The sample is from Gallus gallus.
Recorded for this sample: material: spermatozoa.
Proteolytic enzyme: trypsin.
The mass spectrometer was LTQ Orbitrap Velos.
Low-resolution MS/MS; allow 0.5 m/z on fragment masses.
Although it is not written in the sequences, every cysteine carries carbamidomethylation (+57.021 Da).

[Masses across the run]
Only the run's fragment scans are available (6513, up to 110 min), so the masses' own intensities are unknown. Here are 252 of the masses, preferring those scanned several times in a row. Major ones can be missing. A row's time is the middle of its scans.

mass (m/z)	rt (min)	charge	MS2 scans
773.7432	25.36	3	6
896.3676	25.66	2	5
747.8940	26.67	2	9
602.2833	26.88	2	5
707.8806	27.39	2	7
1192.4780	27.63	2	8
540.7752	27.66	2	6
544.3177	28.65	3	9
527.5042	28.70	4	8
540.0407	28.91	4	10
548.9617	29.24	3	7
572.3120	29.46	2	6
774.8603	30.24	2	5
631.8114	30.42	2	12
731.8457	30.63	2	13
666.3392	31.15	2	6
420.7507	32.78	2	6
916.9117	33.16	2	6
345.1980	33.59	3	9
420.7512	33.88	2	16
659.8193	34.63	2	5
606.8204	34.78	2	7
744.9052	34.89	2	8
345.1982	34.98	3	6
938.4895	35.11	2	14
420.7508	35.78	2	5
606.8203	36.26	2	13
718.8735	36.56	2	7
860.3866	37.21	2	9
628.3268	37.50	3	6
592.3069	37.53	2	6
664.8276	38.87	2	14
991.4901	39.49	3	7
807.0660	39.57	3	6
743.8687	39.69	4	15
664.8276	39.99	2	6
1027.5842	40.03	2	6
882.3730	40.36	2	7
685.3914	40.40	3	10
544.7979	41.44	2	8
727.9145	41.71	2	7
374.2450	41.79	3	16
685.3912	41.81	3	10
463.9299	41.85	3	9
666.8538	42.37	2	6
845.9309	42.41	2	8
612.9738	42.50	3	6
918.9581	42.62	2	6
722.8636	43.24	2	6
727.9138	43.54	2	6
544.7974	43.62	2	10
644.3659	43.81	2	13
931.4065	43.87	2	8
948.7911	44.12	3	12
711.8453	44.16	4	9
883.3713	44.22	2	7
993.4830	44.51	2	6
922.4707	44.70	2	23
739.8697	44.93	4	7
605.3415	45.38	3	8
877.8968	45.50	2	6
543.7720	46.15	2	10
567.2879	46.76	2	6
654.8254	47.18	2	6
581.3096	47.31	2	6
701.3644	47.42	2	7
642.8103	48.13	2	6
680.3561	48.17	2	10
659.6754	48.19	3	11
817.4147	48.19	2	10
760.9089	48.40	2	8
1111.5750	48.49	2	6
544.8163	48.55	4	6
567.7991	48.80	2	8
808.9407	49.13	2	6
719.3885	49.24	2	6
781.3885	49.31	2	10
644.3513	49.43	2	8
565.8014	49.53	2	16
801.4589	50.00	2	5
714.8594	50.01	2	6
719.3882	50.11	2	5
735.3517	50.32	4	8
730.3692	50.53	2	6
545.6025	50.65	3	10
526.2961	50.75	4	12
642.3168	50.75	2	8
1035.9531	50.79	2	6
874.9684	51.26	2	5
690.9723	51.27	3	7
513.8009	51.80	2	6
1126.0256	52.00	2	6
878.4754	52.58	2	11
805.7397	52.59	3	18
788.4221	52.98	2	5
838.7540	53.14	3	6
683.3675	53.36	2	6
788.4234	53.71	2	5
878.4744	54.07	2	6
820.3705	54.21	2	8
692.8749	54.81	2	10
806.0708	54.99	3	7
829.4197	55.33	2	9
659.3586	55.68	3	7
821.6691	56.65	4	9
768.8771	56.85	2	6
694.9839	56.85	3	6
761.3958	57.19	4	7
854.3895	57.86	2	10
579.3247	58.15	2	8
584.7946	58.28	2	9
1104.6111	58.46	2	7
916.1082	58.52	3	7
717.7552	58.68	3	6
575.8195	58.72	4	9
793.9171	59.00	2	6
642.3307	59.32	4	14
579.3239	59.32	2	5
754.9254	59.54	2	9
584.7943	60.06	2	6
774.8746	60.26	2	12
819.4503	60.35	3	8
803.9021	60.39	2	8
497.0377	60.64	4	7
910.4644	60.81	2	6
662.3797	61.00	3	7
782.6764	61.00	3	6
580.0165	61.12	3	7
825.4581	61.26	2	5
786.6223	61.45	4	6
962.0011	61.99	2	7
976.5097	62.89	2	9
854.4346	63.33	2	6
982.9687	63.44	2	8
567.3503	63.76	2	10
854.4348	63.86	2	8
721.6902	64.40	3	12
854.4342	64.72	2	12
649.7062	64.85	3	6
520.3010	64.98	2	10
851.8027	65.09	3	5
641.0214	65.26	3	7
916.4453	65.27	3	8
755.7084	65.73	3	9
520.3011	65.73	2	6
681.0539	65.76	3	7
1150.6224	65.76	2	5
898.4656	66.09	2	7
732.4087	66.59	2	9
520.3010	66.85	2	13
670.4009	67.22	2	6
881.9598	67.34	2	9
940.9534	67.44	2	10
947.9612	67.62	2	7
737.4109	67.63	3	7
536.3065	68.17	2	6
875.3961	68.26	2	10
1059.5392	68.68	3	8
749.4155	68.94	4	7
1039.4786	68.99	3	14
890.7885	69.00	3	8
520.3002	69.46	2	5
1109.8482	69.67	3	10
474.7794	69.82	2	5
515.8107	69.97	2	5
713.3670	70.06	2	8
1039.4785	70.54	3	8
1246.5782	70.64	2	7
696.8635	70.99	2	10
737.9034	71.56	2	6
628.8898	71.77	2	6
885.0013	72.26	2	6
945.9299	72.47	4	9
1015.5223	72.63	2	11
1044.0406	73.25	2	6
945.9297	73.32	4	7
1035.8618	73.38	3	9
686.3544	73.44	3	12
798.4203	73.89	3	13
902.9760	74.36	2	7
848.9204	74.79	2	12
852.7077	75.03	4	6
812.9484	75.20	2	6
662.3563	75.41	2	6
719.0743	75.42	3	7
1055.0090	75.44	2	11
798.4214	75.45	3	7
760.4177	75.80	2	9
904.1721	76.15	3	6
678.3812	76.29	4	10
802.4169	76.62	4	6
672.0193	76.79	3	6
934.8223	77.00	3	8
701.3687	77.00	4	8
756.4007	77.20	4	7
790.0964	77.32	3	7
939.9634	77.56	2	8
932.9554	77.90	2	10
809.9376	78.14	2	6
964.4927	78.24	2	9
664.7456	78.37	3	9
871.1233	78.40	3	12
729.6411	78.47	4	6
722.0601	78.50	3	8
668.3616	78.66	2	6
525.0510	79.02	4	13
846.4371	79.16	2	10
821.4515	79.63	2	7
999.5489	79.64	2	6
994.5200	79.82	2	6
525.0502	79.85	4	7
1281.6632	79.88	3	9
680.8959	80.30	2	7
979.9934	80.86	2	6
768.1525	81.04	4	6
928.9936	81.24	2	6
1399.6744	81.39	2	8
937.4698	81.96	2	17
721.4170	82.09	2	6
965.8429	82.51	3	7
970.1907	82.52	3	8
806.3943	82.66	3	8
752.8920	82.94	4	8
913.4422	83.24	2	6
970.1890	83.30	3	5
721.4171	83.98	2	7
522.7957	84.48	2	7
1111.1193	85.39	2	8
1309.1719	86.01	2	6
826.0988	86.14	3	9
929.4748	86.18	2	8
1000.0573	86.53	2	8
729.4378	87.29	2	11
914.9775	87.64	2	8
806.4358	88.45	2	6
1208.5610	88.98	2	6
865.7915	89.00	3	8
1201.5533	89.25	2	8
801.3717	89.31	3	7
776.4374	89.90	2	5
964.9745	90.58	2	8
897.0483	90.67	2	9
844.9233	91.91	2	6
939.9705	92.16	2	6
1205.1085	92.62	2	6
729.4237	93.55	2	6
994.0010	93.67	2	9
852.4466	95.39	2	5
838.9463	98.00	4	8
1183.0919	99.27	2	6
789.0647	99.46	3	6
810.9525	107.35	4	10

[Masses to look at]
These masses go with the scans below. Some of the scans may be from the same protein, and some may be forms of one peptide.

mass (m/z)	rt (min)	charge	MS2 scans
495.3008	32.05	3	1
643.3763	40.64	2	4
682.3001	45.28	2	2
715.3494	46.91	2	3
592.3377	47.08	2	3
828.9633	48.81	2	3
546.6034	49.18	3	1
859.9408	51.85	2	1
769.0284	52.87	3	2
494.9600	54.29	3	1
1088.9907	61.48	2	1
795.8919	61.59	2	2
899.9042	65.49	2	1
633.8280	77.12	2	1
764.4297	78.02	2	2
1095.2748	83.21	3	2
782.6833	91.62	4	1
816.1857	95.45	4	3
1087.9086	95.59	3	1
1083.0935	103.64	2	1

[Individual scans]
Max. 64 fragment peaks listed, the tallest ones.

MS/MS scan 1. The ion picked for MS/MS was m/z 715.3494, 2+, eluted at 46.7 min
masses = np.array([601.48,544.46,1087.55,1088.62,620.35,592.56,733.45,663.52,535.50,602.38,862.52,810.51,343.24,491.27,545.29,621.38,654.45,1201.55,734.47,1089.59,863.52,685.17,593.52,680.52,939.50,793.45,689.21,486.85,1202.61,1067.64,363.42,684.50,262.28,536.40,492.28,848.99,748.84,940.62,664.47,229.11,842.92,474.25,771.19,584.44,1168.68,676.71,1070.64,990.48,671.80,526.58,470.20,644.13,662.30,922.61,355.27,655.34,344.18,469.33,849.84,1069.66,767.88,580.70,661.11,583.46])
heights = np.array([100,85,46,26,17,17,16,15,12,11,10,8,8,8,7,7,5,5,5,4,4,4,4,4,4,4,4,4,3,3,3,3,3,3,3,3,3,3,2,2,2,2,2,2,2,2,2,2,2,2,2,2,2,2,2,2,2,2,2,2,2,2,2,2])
Interpreted peaks:
y2: 262.28
y4: 491.27
y5: 620.35
y6: 733.45
y7: 862.52
y8: 990.48
y9: 1087.55
y9^2+: 544.46
y10: 1201.55
y10^2+: 601.48
b2: 229.11
b3: 343.24
b7: 810.51
b8: 939.50
b9: 1067.64
b10: 1168.68
y4-NH3: 474.25
y9-NH3: 1070.64
y9-H2O^2+: 535.50
y10-H2O^2+: 592.56
b7-NH3: 793.45
y4 M+1: 492.28
y5 M+1: 621.38
y6 M+1: 734.47
y7 M+1: 863.52
b8 M+1: 940.62
y9 M+1: 1088.62
y10 M+1: 1202.61
Best hit: DINPQELEQTSR (99%)
Protein: Dynein axonemal intermediate chain 2 (DNAI2, F1NQ70)

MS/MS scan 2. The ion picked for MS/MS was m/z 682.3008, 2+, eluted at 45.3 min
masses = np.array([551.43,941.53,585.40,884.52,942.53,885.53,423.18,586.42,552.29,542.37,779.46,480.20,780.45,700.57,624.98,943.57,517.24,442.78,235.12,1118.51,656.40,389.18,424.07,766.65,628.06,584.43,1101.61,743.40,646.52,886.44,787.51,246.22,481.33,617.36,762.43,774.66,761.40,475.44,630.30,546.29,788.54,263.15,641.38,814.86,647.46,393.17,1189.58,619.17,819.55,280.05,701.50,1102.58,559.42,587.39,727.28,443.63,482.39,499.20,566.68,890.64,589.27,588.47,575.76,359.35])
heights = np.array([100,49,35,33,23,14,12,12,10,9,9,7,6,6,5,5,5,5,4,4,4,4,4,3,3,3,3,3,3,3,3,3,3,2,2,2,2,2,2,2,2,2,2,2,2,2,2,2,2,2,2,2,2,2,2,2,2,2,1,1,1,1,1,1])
Interpreted peaks:
y2: 246.22
y5: 585.40
y6: 700.57
y7: 787.51
y8: 884.52
y8^2+: 442.78
y9: 941.53
y10: 1101.61
y10^2+: 551.43
y11^2+: 624.98
b2: 263.15
b3: 423.18
b4: 480.20
b7: 779.46
b10: 1118.51
b11: 1189.58
y10-H2O^2+: 542.37
b7-H2O: 761.40
a2: 235.12
b3 M+1: 424.07
b4 M+1: 481.33
y5 M+1: 586.42
y6 M+1: 701.50
y8 M+1: 885.53
y9 M+1: 942.53
y10 M+1: 1102.58
Best hit: DFCGPSDPEIAR (99%)
Protein: Nucleoside diphosphate kinase homolog 7 (NME7, A0A8V0XQQ4)

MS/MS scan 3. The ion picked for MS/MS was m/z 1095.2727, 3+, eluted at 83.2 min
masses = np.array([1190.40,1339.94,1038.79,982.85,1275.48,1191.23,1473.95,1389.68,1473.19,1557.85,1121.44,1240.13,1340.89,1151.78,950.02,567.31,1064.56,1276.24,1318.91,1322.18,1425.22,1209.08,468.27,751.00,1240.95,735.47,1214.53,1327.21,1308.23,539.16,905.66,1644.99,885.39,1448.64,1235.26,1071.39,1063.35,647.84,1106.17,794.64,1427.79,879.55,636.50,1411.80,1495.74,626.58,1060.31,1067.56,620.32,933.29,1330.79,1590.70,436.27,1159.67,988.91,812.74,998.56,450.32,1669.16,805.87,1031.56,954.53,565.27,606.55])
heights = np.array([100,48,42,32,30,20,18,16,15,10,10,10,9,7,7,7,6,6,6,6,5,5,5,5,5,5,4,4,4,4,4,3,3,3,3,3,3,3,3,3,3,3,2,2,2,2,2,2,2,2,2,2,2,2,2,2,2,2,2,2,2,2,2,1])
Interpreted peaks:
y18^2+: 950.02
y22^2+: 1106.17
y24^2+: 1190.40
y25^2+: 1240.13
y26^2+: 1275.48
y27^2+: 1339.94
y28^2+: 1389.68
y30^2+: 1473.19
y30^3+: 982.85
y32^2+: 1557.85
y32^3+: 1038.79
b5: 436.27
b8: 735.47
b31-H2O^2+: 1411.80
Best hit: VAPAPAVEAVPAAAAVAAAPVGTFTDIPISNIRR (90%)
Protein: Acetyltransferase component of pyruvate dehydrogenase complex (DLAT, A0A8V0ZWH3)

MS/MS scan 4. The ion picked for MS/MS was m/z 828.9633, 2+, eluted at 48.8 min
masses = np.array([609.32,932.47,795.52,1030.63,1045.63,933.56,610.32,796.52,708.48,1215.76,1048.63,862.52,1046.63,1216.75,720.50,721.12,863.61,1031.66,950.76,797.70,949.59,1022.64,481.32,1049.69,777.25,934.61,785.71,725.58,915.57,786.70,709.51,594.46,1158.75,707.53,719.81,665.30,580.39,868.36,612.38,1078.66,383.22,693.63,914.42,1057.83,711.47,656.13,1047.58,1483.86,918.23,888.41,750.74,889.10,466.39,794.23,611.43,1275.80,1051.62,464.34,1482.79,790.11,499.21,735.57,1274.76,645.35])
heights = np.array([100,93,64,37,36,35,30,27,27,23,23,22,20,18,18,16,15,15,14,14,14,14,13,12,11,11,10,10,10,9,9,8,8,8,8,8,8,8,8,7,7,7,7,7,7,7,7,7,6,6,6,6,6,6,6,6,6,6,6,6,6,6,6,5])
Interpreted peaks:
y3: 383.22
y5: 609.32
y7: 795.52
y8: 932.47
y9: 1045.63
y10: 1158.75
y11: 1215.76
y14^2+: 785.71
b5: 499.21
b6: 612.38
b7: 725.58
b8: 862.52
b9: 949.59
b10: 1048.63
b12: 1274.76
b14: 1482.79
y8-H2O: 914.42
y8-NH3: 915.57
b5-H2O: 481.32
b6-H2O: 594.46
b7-H2O: 707.53
b10-H2O: 1030.63
y6 or b7-NH3: 708.48
y5 M+1: 610.32
y7 M+1: 796.52
b8 M+1: 863.61
y8 M+1: 933.56
y9 M+1: 1046.63
b10 M+1: 1049.69
y11 M+1: 1216.75
b14 M+1: 1483.86
Best hit: SLQLGLLHSVPEAHR (99%)
Protein: Enoyl-CoA delta isomerase 1, mitochondrial (ECI1, A0A8V0YYX3)

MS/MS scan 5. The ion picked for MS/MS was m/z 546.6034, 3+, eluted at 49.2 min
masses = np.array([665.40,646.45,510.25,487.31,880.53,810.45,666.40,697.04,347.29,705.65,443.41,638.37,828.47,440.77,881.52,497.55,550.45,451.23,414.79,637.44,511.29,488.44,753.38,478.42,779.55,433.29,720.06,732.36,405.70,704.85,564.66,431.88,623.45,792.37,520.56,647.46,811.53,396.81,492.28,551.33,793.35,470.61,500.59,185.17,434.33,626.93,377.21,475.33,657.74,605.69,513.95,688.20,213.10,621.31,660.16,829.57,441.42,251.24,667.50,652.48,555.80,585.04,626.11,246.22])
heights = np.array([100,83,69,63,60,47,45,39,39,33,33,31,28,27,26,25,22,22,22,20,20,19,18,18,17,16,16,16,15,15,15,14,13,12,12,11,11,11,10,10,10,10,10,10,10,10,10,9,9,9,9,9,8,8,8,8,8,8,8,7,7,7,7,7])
Interpreted peaks:
y2: 246.22
y3: 347.29
y4: 510.25
y5: 638.37
y6: 753.38
y7: 810.45
y8^2+: 487.31
b2: 251.24
b4: 451.23
b5: 550.45
b6: 665.40
b7: 828.47
b7^2+: 414.79
b8^2+: 443.41
b11^2+: 646.45
b12^2+: 697.04
b13^2+: 732.36
y5-NH3: 621.31
b4-H2O: 433.29
b10-H2O^2+: 555.80
y7^2+ or b7-H2O^2+: 405.70
a6 or b11-H2O^2+: 637.44
y4 M+1: 511.29
b5 M+1: 551.33
b6 M+1: 666.40
y7 M+1: 811.53
b7 M+1: 829.57
Best hit: HLSLVDYGDQYTAR (99%)
Protein: Nucleoside diphosphate kinase homolog 7 (NME7, A0A8V0XQQ4)

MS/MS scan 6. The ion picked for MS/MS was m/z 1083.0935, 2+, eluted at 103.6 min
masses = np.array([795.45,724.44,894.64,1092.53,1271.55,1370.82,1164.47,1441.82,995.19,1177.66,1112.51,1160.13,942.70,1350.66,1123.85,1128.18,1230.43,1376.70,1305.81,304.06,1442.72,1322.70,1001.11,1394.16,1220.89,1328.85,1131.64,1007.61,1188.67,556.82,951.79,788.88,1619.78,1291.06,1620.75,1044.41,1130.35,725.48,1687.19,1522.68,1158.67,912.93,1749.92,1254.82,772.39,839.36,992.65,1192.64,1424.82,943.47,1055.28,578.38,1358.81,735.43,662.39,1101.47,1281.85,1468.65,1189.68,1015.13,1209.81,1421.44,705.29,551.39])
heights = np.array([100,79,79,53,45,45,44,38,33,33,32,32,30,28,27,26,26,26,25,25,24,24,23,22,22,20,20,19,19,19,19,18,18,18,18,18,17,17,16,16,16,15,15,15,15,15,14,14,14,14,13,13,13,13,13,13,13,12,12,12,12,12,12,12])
Interpreted peaks:
y5: 724.44
y6: 795.45
y7: 894.64
y8: 1007.61
y10: 1177.66
y11: 1305.81
y12: 1376.70
y14: 1619.78
b11: 1158.67
b12: 1271.55
b13: 1370.82
b14: 1441.82
y12-H2O: 1358.81
b7-NH3: 772.39
b14-NH3: 1424.82
y5 M+1: 725.48
b14 M+1: 1442.72
y14 M+1: 1620.75
Best hit: YVIGLNEAQLGIVAPFWFK (99%)
Protein: Enoyl-CoA delta isomerase 1, mitochondrial (ECI1, A0A8V0YYX3)

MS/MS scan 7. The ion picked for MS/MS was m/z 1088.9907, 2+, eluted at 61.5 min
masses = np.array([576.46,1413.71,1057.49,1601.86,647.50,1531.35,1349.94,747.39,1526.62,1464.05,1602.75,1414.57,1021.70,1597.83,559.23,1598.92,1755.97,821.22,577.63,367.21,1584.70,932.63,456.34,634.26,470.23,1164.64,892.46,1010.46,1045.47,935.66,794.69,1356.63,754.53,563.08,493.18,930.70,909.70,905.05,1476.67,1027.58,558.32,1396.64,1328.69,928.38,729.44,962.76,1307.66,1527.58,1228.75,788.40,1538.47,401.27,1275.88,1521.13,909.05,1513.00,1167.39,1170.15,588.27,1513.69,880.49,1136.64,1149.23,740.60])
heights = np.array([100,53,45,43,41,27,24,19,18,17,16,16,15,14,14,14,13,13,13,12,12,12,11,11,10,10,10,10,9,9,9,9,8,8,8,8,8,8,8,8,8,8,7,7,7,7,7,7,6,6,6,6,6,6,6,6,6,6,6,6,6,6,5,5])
Interpreted peaks:
y5: 576.46
y6: 647.50
y7: 794.69
y8: 909.70
y9: 1010.46
y11: 1228.75
y12: 1356.63
y13: 1413.71
y14: 1526.62
y15: 1597.83
b8: 821.22
b11: 1167.39
b15: 1601.86
b17: 1755.97
y5-H2O: 558.32
y5-NH3: 559.23
y8-NH3: 892.46
y13-NH3: 1396.64
b6-NH3: 634.26
b7-NH3: 747.39
b9-NH3: 932.63
b14-NH3: 1513.69
b15-NH3: 1584.70
y5 M+1: 577.63
y13 M+1: 1414.57
y14 M+1: 1527.58
y15 M+1: 1598.92
b15 M+1: 1602.75
Best hit: YAACNAIGQM(ox)ATDFAPGFQK (99%)
Protein: Importin-5 (IPO5, A0A8V0XP15)

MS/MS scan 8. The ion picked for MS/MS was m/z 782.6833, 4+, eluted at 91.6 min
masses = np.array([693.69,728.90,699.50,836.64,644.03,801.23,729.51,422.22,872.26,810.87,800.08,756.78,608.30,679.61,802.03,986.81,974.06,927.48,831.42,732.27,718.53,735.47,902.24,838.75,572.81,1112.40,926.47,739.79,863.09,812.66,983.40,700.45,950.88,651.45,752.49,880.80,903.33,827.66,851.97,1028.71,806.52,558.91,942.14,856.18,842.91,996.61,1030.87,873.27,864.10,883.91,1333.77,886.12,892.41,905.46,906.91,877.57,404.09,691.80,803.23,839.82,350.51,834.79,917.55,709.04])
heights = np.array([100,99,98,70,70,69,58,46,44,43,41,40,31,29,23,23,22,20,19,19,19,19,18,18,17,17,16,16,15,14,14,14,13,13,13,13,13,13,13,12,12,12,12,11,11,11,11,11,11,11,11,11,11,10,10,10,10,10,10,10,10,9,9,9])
Against scan 3, the neutral mass is about 156.09 Da lighter. Recurring here: that scan's b8. Moved by the same mass, divided by the ion's charge: scan 3's y18^2+ to 872.26 (y17^2+ here), y24^2+ to 1112.40 (y23^2+ here).
Interpreted peaks:
y6: 699.50
y6^2+: 350.51
y7: 812.66
y8: 927.48
y9: 1028.71
y12: 1333.77
y15^2+: 801.23
y16^2+: 836.64
y17^2+: 872.26
y23^2+: 1112.40
b8: 735.47
b9: 806.52
b10: 905.46
b15^2+: 644.03
b16^2+: 693.69
b17^2+: 728.90
b19^2+: 800.08
b22^2+: 926.47
a10: 877.57
y6 M+1: 700.45
Best hit: VAPAPAVEAVPAAAAVAAAPVGTFTDIPISNIR (90%)
Protein: Acetyltransferase component of pyruvate dehydrogenase complex (DLAT, A0A8V0ZWH3)

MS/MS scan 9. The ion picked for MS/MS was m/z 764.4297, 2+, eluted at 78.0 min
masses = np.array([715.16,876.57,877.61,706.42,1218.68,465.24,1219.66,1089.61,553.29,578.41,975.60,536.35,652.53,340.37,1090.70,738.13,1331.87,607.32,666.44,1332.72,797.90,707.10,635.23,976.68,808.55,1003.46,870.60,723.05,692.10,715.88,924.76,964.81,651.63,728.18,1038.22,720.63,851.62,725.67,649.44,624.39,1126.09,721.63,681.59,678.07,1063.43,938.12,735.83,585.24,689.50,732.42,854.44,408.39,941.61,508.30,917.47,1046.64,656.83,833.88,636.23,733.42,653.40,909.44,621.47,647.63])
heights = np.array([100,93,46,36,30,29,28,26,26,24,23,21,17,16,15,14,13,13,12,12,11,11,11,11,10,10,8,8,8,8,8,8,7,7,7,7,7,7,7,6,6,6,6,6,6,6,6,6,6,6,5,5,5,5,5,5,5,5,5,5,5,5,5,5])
Interpreted peaks:
y4: 408.39
y5: 465.24
y6: 578.41
y7: 706.42
y9: 876.57
y10: 975.60
y11: 1089.61
y12: 1218.68
y13: 1331.87
y13^2+: 666.44
y14^2+: 715.16
b5: 553.29
b6: 652.53
b5-NH3: 536.35
b6-NH3: 635.23
b10-NH3: 1046.64
a6: 624.39
b6-NH3 M+1: 636.23
b6 M+1: 653.40
y9 M+1: 877.61
y10 M+1: 976.68
y11 M+1: 1090.70
y12 M+1: 1219.66
y13 M+1: 1332.72
Best hit: VPIENVLGQIGGGFK (98%)
Protein: Complex I assembly factor ACAD9, mitochondrial (RCJMB04_20f2, Q5ZJ68)

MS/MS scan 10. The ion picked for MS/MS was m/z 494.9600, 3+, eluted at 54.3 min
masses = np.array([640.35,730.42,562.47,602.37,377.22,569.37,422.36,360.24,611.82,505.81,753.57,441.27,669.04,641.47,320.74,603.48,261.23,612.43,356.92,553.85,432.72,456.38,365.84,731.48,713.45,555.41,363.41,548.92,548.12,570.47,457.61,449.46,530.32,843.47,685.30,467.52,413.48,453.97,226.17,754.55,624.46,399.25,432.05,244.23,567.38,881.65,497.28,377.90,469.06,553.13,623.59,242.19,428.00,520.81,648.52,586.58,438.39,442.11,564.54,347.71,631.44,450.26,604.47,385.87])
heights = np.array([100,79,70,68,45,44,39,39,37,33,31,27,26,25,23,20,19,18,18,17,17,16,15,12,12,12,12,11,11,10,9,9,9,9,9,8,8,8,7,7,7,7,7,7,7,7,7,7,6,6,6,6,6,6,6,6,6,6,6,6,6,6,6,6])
Interpreted peaks:
y2: 261.23
y3: 360.24
y5: 602.37
y6: 730.42
y6^2+: 365.84
y7: 843.47
y7^2+: 422.36
b4: 399.25
b5: 456.38
b6: 569.37
b7: 640.35
b7^2+: 320.74
b8: 753.57
b8^2+: 377.22
b9: 881.65
b9^2+: 441.27
b10^2+: 505.81
b11^2+: 562.47
b12^2+: 611.82
y2-NH3: 244.23
y6-NH3: 713.45
b13^2+ or y13-H2O^2+: 669.04
b6 M+1: 570.47
y5 M+1: 603.48
b7 M+1: 641.47
y6 M+1: 731.48
b8 M+1: 754.55
Best hit: KGNVGLALQELVNK (99%)
Protein: Complex I assembly factor ACAD9, mitochondrial (RCJMB04_20f2, Q5ZJ68)

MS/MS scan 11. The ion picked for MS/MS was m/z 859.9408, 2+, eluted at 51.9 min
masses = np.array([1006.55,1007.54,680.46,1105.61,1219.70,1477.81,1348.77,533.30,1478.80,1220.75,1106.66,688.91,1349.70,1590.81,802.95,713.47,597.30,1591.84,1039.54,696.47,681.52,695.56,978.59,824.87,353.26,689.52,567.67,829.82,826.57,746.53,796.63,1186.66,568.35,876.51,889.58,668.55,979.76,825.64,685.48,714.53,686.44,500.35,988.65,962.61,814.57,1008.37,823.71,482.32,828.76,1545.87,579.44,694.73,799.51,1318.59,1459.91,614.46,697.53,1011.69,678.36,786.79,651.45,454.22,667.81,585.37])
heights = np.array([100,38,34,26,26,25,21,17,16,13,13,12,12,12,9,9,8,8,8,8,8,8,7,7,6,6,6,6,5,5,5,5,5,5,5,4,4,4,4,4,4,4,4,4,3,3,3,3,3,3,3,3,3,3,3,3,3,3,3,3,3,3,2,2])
Interpreted peaks:
y5: 533.30
y6: 680.46
y8: 1006.55
y9: 1105.61
y10: 1219.70
y11: 1348.77
y12: 1477.81
y13: 1590.81
b4: 500.35
b5: 614.46
b6: 713.47
b7: 876.51
b8: 1039.54
b9: 1186.66
y8-H2O: 988.65
b3-H2O: 353.26
b4-H2O: 482.32
b5-NH3: 597.30
b6-H2O: 695.56
b6-NH3: 696.47
a6: 685.48
y6 M+1: 681.52
b6-NH3 M+1: 697.53
b6 M+1: 714.53
y8 M+1: 1007.54
y9 M+1: 1106.66
y10 M+1: 1220.75
y11 M+1: 1349.70
y12 M+1: 1478.80
y13 M+1: 1591.84
Best hit: KLEENVYYFGTTVR (99%)
Protein: Complex I assembly factor ACAD9, mitochondrial (RCJMB04_20f2, Q5ZJ68)

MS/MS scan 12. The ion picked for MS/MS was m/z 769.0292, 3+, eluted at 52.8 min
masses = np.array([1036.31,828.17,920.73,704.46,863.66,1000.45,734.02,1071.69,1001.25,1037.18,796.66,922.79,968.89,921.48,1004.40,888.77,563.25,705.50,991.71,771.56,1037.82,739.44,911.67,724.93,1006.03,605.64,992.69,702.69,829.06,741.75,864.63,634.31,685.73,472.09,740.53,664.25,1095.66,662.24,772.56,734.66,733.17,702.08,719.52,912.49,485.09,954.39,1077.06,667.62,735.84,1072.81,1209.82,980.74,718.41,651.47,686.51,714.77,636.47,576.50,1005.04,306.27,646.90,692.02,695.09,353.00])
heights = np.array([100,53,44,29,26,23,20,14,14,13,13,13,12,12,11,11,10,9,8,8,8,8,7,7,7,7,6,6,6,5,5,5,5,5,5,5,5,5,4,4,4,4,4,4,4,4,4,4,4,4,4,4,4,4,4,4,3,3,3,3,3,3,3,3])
Compared with scan 7, this peptide measures about 128.10 Da heavier. Shifted by that mass: that scan's y5 to 704.46 (y6 here), y7 to 922.79 (y8 here), y8 to 1037.82 (y9 here).
Interpreted peaks:
y6: 704.46
y8: 922.79
y9: 1037.82
y11: 1209.82
y11^2+: 605.64
y14^2+: 771.56
y15^2+: 828.17
y16^2+: 863.66
y17^2+: 920.73
y18^2+: 1000.45
y19^2+: 1036.31
b3: 306.27
b6: 651.47
y13-H2O^2+: 734.02
y18-H2O^2+: 991.71
b5-NH3: 563.25
b6-NH3: 634.31
y6 M+1: 705.50
Best hit: YAACNAIGQM(ox)ATDFAPGFQKK (99%)
Protein: Importin-5 (IPO5, A0A8V0XP15)

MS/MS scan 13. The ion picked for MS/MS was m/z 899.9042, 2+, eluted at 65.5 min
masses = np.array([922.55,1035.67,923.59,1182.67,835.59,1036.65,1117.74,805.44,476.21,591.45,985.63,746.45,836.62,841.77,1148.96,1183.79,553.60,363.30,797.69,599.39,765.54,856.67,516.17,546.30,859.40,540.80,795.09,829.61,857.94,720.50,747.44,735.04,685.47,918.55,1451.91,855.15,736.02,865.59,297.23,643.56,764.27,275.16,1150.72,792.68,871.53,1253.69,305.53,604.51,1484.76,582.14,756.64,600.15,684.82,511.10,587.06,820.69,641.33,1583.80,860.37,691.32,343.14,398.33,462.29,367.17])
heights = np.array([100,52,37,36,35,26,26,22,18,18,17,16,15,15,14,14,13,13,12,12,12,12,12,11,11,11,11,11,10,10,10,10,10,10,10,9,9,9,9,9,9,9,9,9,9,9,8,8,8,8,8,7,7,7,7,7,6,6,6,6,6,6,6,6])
Interpreted peaks:
y3: 363.30
y5: 591.45
y6: 720.50
y7: 835.59
y8: 922.55
y9: 1035.67
y10: 1182.67
y11: 1253.69
y12^2+: 684.82
y15^2+: 856.67
b5: 546.30
b7: 764.27
b6-H2O: 599.39
b7-H2O: 746.45
b8-H2O: 859.40
b7-H2O M+1: 747.44
y7 M+1: 836.62
b8-H2O M+1: 860.37
y8 M+1: 923.59
y9 M+1: 1036.65
y10 M+1: 1183.79
Best hit: SEVDDAFLSDEDITSR (99%)
Protein: Complement C3 (A0A8V0X8L8)

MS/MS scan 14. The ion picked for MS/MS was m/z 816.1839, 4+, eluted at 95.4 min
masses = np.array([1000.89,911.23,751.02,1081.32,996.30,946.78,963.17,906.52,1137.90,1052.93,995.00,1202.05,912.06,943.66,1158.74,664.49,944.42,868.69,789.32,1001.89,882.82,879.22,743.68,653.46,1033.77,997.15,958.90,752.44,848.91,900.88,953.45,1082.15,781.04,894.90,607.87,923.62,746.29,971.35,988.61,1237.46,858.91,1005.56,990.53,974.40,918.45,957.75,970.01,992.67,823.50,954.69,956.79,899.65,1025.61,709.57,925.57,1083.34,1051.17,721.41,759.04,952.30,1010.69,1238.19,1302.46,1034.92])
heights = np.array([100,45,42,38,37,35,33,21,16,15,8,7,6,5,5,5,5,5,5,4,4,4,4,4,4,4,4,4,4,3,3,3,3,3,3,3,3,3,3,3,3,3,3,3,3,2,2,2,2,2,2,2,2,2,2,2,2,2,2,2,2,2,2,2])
Interpreted peaks:
y6: 653.46
y7: 752.44
y8: 899.65
y15^2+: 911.23
y16^2+: 946.78
y17^2+: 996.30
y18^2+: 1052.93
y19^2+: 1081.32
y20^2+: 1137.90
y24^3+: 906.52
y26^3+: 963.17
b9: 988.61
b11: 1158.74
y27^3+ or y9: 1000.89
Best hit: YVIGLNEAQLGIVAPFWFKDTFVNAVGHR (99%)
Protein: Enoyl-CoA delta isomerase 1, mitochondrial (ECI1, A0A8V0YYX3)

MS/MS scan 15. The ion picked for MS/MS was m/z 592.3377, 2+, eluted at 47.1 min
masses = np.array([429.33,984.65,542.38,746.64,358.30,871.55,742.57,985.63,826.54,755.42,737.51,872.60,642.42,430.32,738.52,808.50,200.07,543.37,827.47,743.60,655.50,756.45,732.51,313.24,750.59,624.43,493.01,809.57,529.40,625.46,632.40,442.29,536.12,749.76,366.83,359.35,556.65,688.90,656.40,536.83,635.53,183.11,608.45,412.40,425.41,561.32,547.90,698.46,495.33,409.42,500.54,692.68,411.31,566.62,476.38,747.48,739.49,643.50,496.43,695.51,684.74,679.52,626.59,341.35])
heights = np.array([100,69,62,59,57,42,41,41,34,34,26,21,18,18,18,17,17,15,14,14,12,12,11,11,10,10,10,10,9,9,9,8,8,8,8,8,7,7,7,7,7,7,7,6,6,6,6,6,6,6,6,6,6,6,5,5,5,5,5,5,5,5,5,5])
Interpreted peaks:
y3: 358.30
y4: 429.33
y5: 542.38
y6: 655.50
y7: 742.57
y8: 871.55
y9: 984.65
y9^2+: 493.01
b2: 200.07
b3: 313.24
b4: 442.29
b5: 529.40
b6: 642.42
b7: 755.42
b8: 826.54
y4-H2O: 411.31
b2-NH3: 183.11
b4-NH3: 425.41
b6-H2O: 624.43
b7-H2O: 737.51
b8-H2O: 808.50
y3 M+1: 359.35
y4 M+1: 430.32
y5 M+1: 543.37
b6 M+1: 643.50
y7 M+1: 743.60
b7 M+1: 756.45
b8-H2O M+1: 809.57
b8 M+1: 827.47
y8 M+1: 872.60
y9 M+1: 985.63
Best hit: AQLESIIAPNK (99%)
Protein: Axonemal dynein light intermediate polypeptide 1 (DNALI1, A0A8V0Z3P5)

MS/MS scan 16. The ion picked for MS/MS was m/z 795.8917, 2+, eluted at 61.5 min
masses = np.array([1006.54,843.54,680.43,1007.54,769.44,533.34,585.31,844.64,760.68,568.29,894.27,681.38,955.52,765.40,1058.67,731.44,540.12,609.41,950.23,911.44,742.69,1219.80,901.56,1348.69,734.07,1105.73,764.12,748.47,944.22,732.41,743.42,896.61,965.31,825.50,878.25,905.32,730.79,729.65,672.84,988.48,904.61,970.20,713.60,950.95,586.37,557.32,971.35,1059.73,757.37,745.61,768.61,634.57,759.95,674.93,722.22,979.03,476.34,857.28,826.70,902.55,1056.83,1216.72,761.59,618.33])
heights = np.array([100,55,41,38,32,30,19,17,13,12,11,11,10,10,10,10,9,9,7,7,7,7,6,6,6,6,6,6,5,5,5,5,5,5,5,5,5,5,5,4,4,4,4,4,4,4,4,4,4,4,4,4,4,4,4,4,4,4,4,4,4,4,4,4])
Compared with scan 11, this peptide measures about 128.10 Da lighter. Recurring here: that scan's y5, y6, y8, y9 and y11. Moved by the same mass: scan 11's b6 to 585.31 (b5 here), b7 to 748.47 (b6 here), b8 to 911.44 (b7 here), b9 to 1058.67 (b8 here).
Interpreted peaks:
y4: 476.34
y5: 533.34
y6: 680.43
y7: 843.54
y8: 1006.54
y9: 1105.73
y11: 1348.69
y11^2+: 674.93
b5: 585.31
b6: 748.47
b7: 911.44
b8: 1058.67
b10: 1216.72
y7-H2O: 825.50
y8-H2O: 988.48
b5-NH3: 568.29
b6-NH3: 731.44
a5: 557.32
b5 M+1: 586.37
y6 M+1: 681.38
b6-NH3 M+1: 732.41
y7 M+1: 844.64
y8 M+1: 1007.54
b8 M+1: 1059.73
Best hit: LEENVYYFGTTVR (99%)
Protein: Complex I assembly factor ACAD9, mitochondrial (RCJMB04_20f2, Q5ZJ68)

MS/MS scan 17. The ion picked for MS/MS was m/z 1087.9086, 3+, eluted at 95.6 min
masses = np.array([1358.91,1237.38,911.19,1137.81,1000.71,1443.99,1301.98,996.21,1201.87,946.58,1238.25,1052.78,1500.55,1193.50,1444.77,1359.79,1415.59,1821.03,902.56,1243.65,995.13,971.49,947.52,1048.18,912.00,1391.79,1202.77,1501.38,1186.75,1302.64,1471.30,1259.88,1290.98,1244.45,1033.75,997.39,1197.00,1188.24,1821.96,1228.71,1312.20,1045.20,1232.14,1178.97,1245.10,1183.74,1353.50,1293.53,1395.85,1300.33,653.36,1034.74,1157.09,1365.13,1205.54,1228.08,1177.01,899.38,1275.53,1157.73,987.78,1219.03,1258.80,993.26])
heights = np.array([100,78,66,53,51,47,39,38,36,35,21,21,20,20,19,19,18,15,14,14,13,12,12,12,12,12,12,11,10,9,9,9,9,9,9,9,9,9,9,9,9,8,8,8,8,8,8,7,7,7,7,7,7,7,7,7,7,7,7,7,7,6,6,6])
The same neutral mass as scan 14, in a different charge state and at about the same time. Recurring here: scan 14's y6, y8, y15^2+, y16^2+, y17^2+, y18^2+ and y20^2+.
Interpreted peaks:
y6: 653.36
y8: 899.38
y9: 1000.71
y11: 1243.65
y15: 1821.03
y15^2+: 911.19
y16^2+: 946.58
y17^2+: 996.21
y18^2+: 1052.78
y20^2+: 1137.81
y21^2+: 1201.87
y22^2+: 1237.38
y23^2+: 1301.98
y24^2+: 1358.91
y25^2+: 1415.59
y26^2+: 1443.99
y27^2+: 1500.55
y28^3+: 1033.75
b9-NH3: 971.49
b24-H2O^2+: 1353.50
y11 M+1: 1244.45
y15 M+1: 1821.96
Best hit: YVIGLNEAQLGIVAPFWFKDTFVNAVGHR (99%)
Protein: Enoyl-CoA delta isomerase 1, mitochondrial (ECI1, A0A8V0YYX3)

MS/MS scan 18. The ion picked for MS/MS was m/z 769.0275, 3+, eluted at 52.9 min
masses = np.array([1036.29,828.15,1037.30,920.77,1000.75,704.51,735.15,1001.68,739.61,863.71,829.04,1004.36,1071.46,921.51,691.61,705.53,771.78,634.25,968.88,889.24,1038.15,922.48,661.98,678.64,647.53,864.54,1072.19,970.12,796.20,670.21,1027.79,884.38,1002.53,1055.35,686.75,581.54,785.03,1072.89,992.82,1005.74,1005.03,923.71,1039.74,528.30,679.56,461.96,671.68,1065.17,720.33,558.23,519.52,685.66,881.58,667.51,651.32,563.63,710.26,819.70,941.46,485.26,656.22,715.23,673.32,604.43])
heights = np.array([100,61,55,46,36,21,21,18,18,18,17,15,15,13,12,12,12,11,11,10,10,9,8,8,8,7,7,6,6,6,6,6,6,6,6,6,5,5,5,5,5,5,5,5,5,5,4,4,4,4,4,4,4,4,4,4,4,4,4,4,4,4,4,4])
Same precursor as scan 12 and at about the same time. The peaks in common include scan 12's b6, y6, y14^2+, y15^2+, y16^2+, y17^2+, y18^2+ and y19^2+.
Interpreted peaks:
y6: 704.51
y14^2+: 771.78
y15^2+: 828.15
y16^2+: 863.71
y17^2+: 920.77
y18^2+: 1000.75
y19^2+: 1036.29
b6: 651.32
b6-NH3: 634.25
y6 M+1: 705.53
Best hit: YAACNAIGQM(ox)ATDFAPGFQKK (99%)
Protein: Importin-5 (IPO5, A0A8V0XP15)

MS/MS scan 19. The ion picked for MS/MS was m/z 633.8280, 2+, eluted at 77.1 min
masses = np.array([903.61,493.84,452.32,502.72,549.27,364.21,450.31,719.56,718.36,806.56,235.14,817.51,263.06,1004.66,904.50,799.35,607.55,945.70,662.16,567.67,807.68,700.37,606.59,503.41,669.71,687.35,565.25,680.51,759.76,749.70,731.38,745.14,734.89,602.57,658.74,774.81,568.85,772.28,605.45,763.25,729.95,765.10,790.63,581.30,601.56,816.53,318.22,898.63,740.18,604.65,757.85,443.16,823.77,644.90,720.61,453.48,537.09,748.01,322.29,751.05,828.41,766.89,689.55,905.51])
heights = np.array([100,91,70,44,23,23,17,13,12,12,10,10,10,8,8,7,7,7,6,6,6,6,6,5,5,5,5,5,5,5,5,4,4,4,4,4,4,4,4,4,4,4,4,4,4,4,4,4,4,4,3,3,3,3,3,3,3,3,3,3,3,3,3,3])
Interpreted peaks:
y2: 322.29
y4: 450.31
y5: 549.27
y7: 719.56
y8: 806.56
y9: 903.61
y9^2+: 452.32
y10: 1004.66
y10^2+: 502.72
b2: 263.06
b3: 364.21
b6: 605.45
b7: 718.36
b8: 817.51
y10-H2O^2+: 493.84
b7-H2O: 700.37
a2: 235.14
y7 M+1: 720.61
y8 M+1: 807.68
y9 M+1: 904.50
Best hit: DFTPSGIVGAFR (99%)
Protein: ATP synthase F(0) complex subunit f, mitochondrial (ATP5J2, A0A8V0ZQN7)

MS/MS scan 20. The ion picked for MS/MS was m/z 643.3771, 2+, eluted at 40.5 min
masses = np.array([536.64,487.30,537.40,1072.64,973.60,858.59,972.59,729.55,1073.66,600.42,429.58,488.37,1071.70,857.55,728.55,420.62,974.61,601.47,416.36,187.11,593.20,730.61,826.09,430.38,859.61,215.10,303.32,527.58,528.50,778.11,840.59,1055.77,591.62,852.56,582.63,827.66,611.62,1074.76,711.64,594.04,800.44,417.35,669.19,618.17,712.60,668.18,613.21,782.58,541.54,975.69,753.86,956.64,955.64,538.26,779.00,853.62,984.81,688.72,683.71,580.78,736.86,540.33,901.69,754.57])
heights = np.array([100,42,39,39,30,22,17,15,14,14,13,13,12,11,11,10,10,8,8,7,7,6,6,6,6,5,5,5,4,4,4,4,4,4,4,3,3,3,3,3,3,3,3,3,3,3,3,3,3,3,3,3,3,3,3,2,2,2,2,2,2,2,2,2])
Interpreted peaks:
y2: 303.32
y3: 416.36
y4: 487.30
y5: 600.42
y6: 728.55
y7: 857.55
y7^2+: 429.58
y8: 972.59
y9: 1071.70
y9^2+: 536.64
b2: 215.10
y7-NH3: 840.59
b5-H2O: 540.33
b8-H2O: 852.56
a2: 187.11
y3 M+1: 417.35
y4 M+1: 488.37
Best hit: TIVDEQLALKR (99%)
Protein: Complex I assembly factor ACAD9, mitochondrial (RCJMB04_20f2, Q5ZJ68)

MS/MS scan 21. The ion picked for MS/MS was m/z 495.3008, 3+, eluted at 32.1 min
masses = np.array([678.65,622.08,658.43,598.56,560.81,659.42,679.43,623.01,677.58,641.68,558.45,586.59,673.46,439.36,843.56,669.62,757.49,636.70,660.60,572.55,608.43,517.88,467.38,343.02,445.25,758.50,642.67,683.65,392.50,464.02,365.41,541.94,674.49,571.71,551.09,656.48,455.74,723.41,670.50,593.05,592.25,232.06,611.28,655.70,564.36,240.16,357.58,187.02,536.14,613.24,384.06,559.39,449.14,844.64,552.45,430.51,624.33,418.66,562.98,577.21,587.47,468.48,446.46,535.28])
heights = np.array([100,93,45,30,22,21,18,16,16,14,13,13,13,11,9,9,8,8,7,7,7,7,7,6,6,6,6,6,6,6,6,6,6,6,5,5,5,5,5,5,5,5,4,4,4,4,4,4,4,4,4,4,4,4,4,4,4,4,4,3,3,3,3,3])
Interpreted peaks:
y4: 445.25
y5: 558.45
y6: 673.46
y8: 843.56
y11^2+: 586.59
y12^2+: 622.08
y13^2+: 678.65
b13^2+ or y13-H2O^2+: 669.62
y5 M+1: 559.39
y6 M+1: 674.49
y8 M+1: 844.64
Best hit: KLAAEKGIDLAQVK (99%)
Protein: Acetyltransferase component of pyruvate dehydrogenase complex (DLAT, A0A8V0ZWH3)

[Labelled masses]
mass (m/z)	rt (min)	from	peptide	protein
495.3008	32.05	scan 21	KLAAEKGIDLAQVK	DLAT
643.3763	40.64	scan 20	TIVDEQLALKR	Complex I assembly factor ACAD9, mitochondrial (Q5ZJ68)
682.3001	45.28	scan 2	DFCGPSDPEIAR	NME7
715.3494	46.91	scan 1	DINPQELEQTSR	DNAI2
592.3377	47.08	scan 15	AQLESIIAPNK	DNALI1
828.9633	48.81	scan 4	SLQLGLLHSVPEAHR	ECI1
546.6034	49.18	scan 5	HLSLVDYGDQYTAR	NME7
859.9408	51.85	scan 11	KLEENVYYFGTTVR	Complex I assembly factor ACAD9, mitochondrial (Q5ZJ68)
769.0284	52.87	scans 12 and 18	YAACNAIGQM(ox)ATDFAPGFQKK	IPO5
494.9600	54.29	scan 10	KGNVGLALQELVNK	Complex I assembly factor ACAD9, mitochondrial (Q5ZJ68)
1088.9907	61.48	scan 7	YAACNAIGQM(ox)ATDFAPGFQK	IPO5
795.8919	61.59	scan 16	LEENVYYFGTTVR	Complex I assembly factor ACAD9, mitochondrial (Q5ZJ68)
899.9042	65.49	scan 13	SEVDDAFLSDEDITSR	Complement C3 (A0A8V0X8L8)
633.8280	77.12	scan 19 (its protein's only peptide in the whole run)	DFTPSGIVGAFR	ATP5J2 (rests on one peptide)
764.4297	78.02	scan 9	VPIENVLGQIGGGFK	Complex I assembly factor ACAD9, mitochondrial (Q5ZJ68)
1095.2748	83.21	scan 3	VAPAPAVEAVPAAAAVAAAPVGTFTDIPISNIRR	DLAT
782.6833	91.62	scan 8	VAPAPAVEAVPAAAAVAAAPVGTFTDIPISNIR	DLAT
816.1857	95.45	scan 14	YVIGLNEAQLGIVAPFWFKDTFVNAVGHR	ECI1
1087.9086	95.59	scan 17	YVIGLNEAQLGIVAPFWFKDTFVNAVGHR	ECI1
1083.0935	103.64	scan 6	YVIGLNEAQLGIVAPFWFK	ECI1

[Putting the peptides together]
- Scans 2 and 5: 2 peptides of Nucleoside diphosphate kinase homolog 7 (NME7, A0A8V0XQQ4). These scans cover residues 72-85 and 323-334 of its 449 residues.
- Scans 3, 8 and 21: 3 peptides of Acetyltransferase component of pyruvate dehydrogenase complex (DLAT, A0A8V0ZWH3). These scans cover residues 348-361 and 382-415 of its 632 residues.
- Scans 4, 6, 14 and 17: 3 peptides of Enoyl-CoA delta isomerase 1, mitochondrial (ECI1, A0A8V0YYX3). These scans cover residues 208-236 and 241-255 of its 338 residues.
- Scans 7, 12 and 18: 2 peptides of Importin-5 (IPO5, A0A8V0XP15). These scans cover residues 479-499 of its 1159 residues.
- Scans 9, 10, 11, 16 and 20: 5 peptides of Complex I assembly factor ACAD9, mitochondrial (RCJMB04_20f2, Q5ZJ68). These scans cover residues 272-286, 449-462, 493-506 and 515-525 of its 614 residues.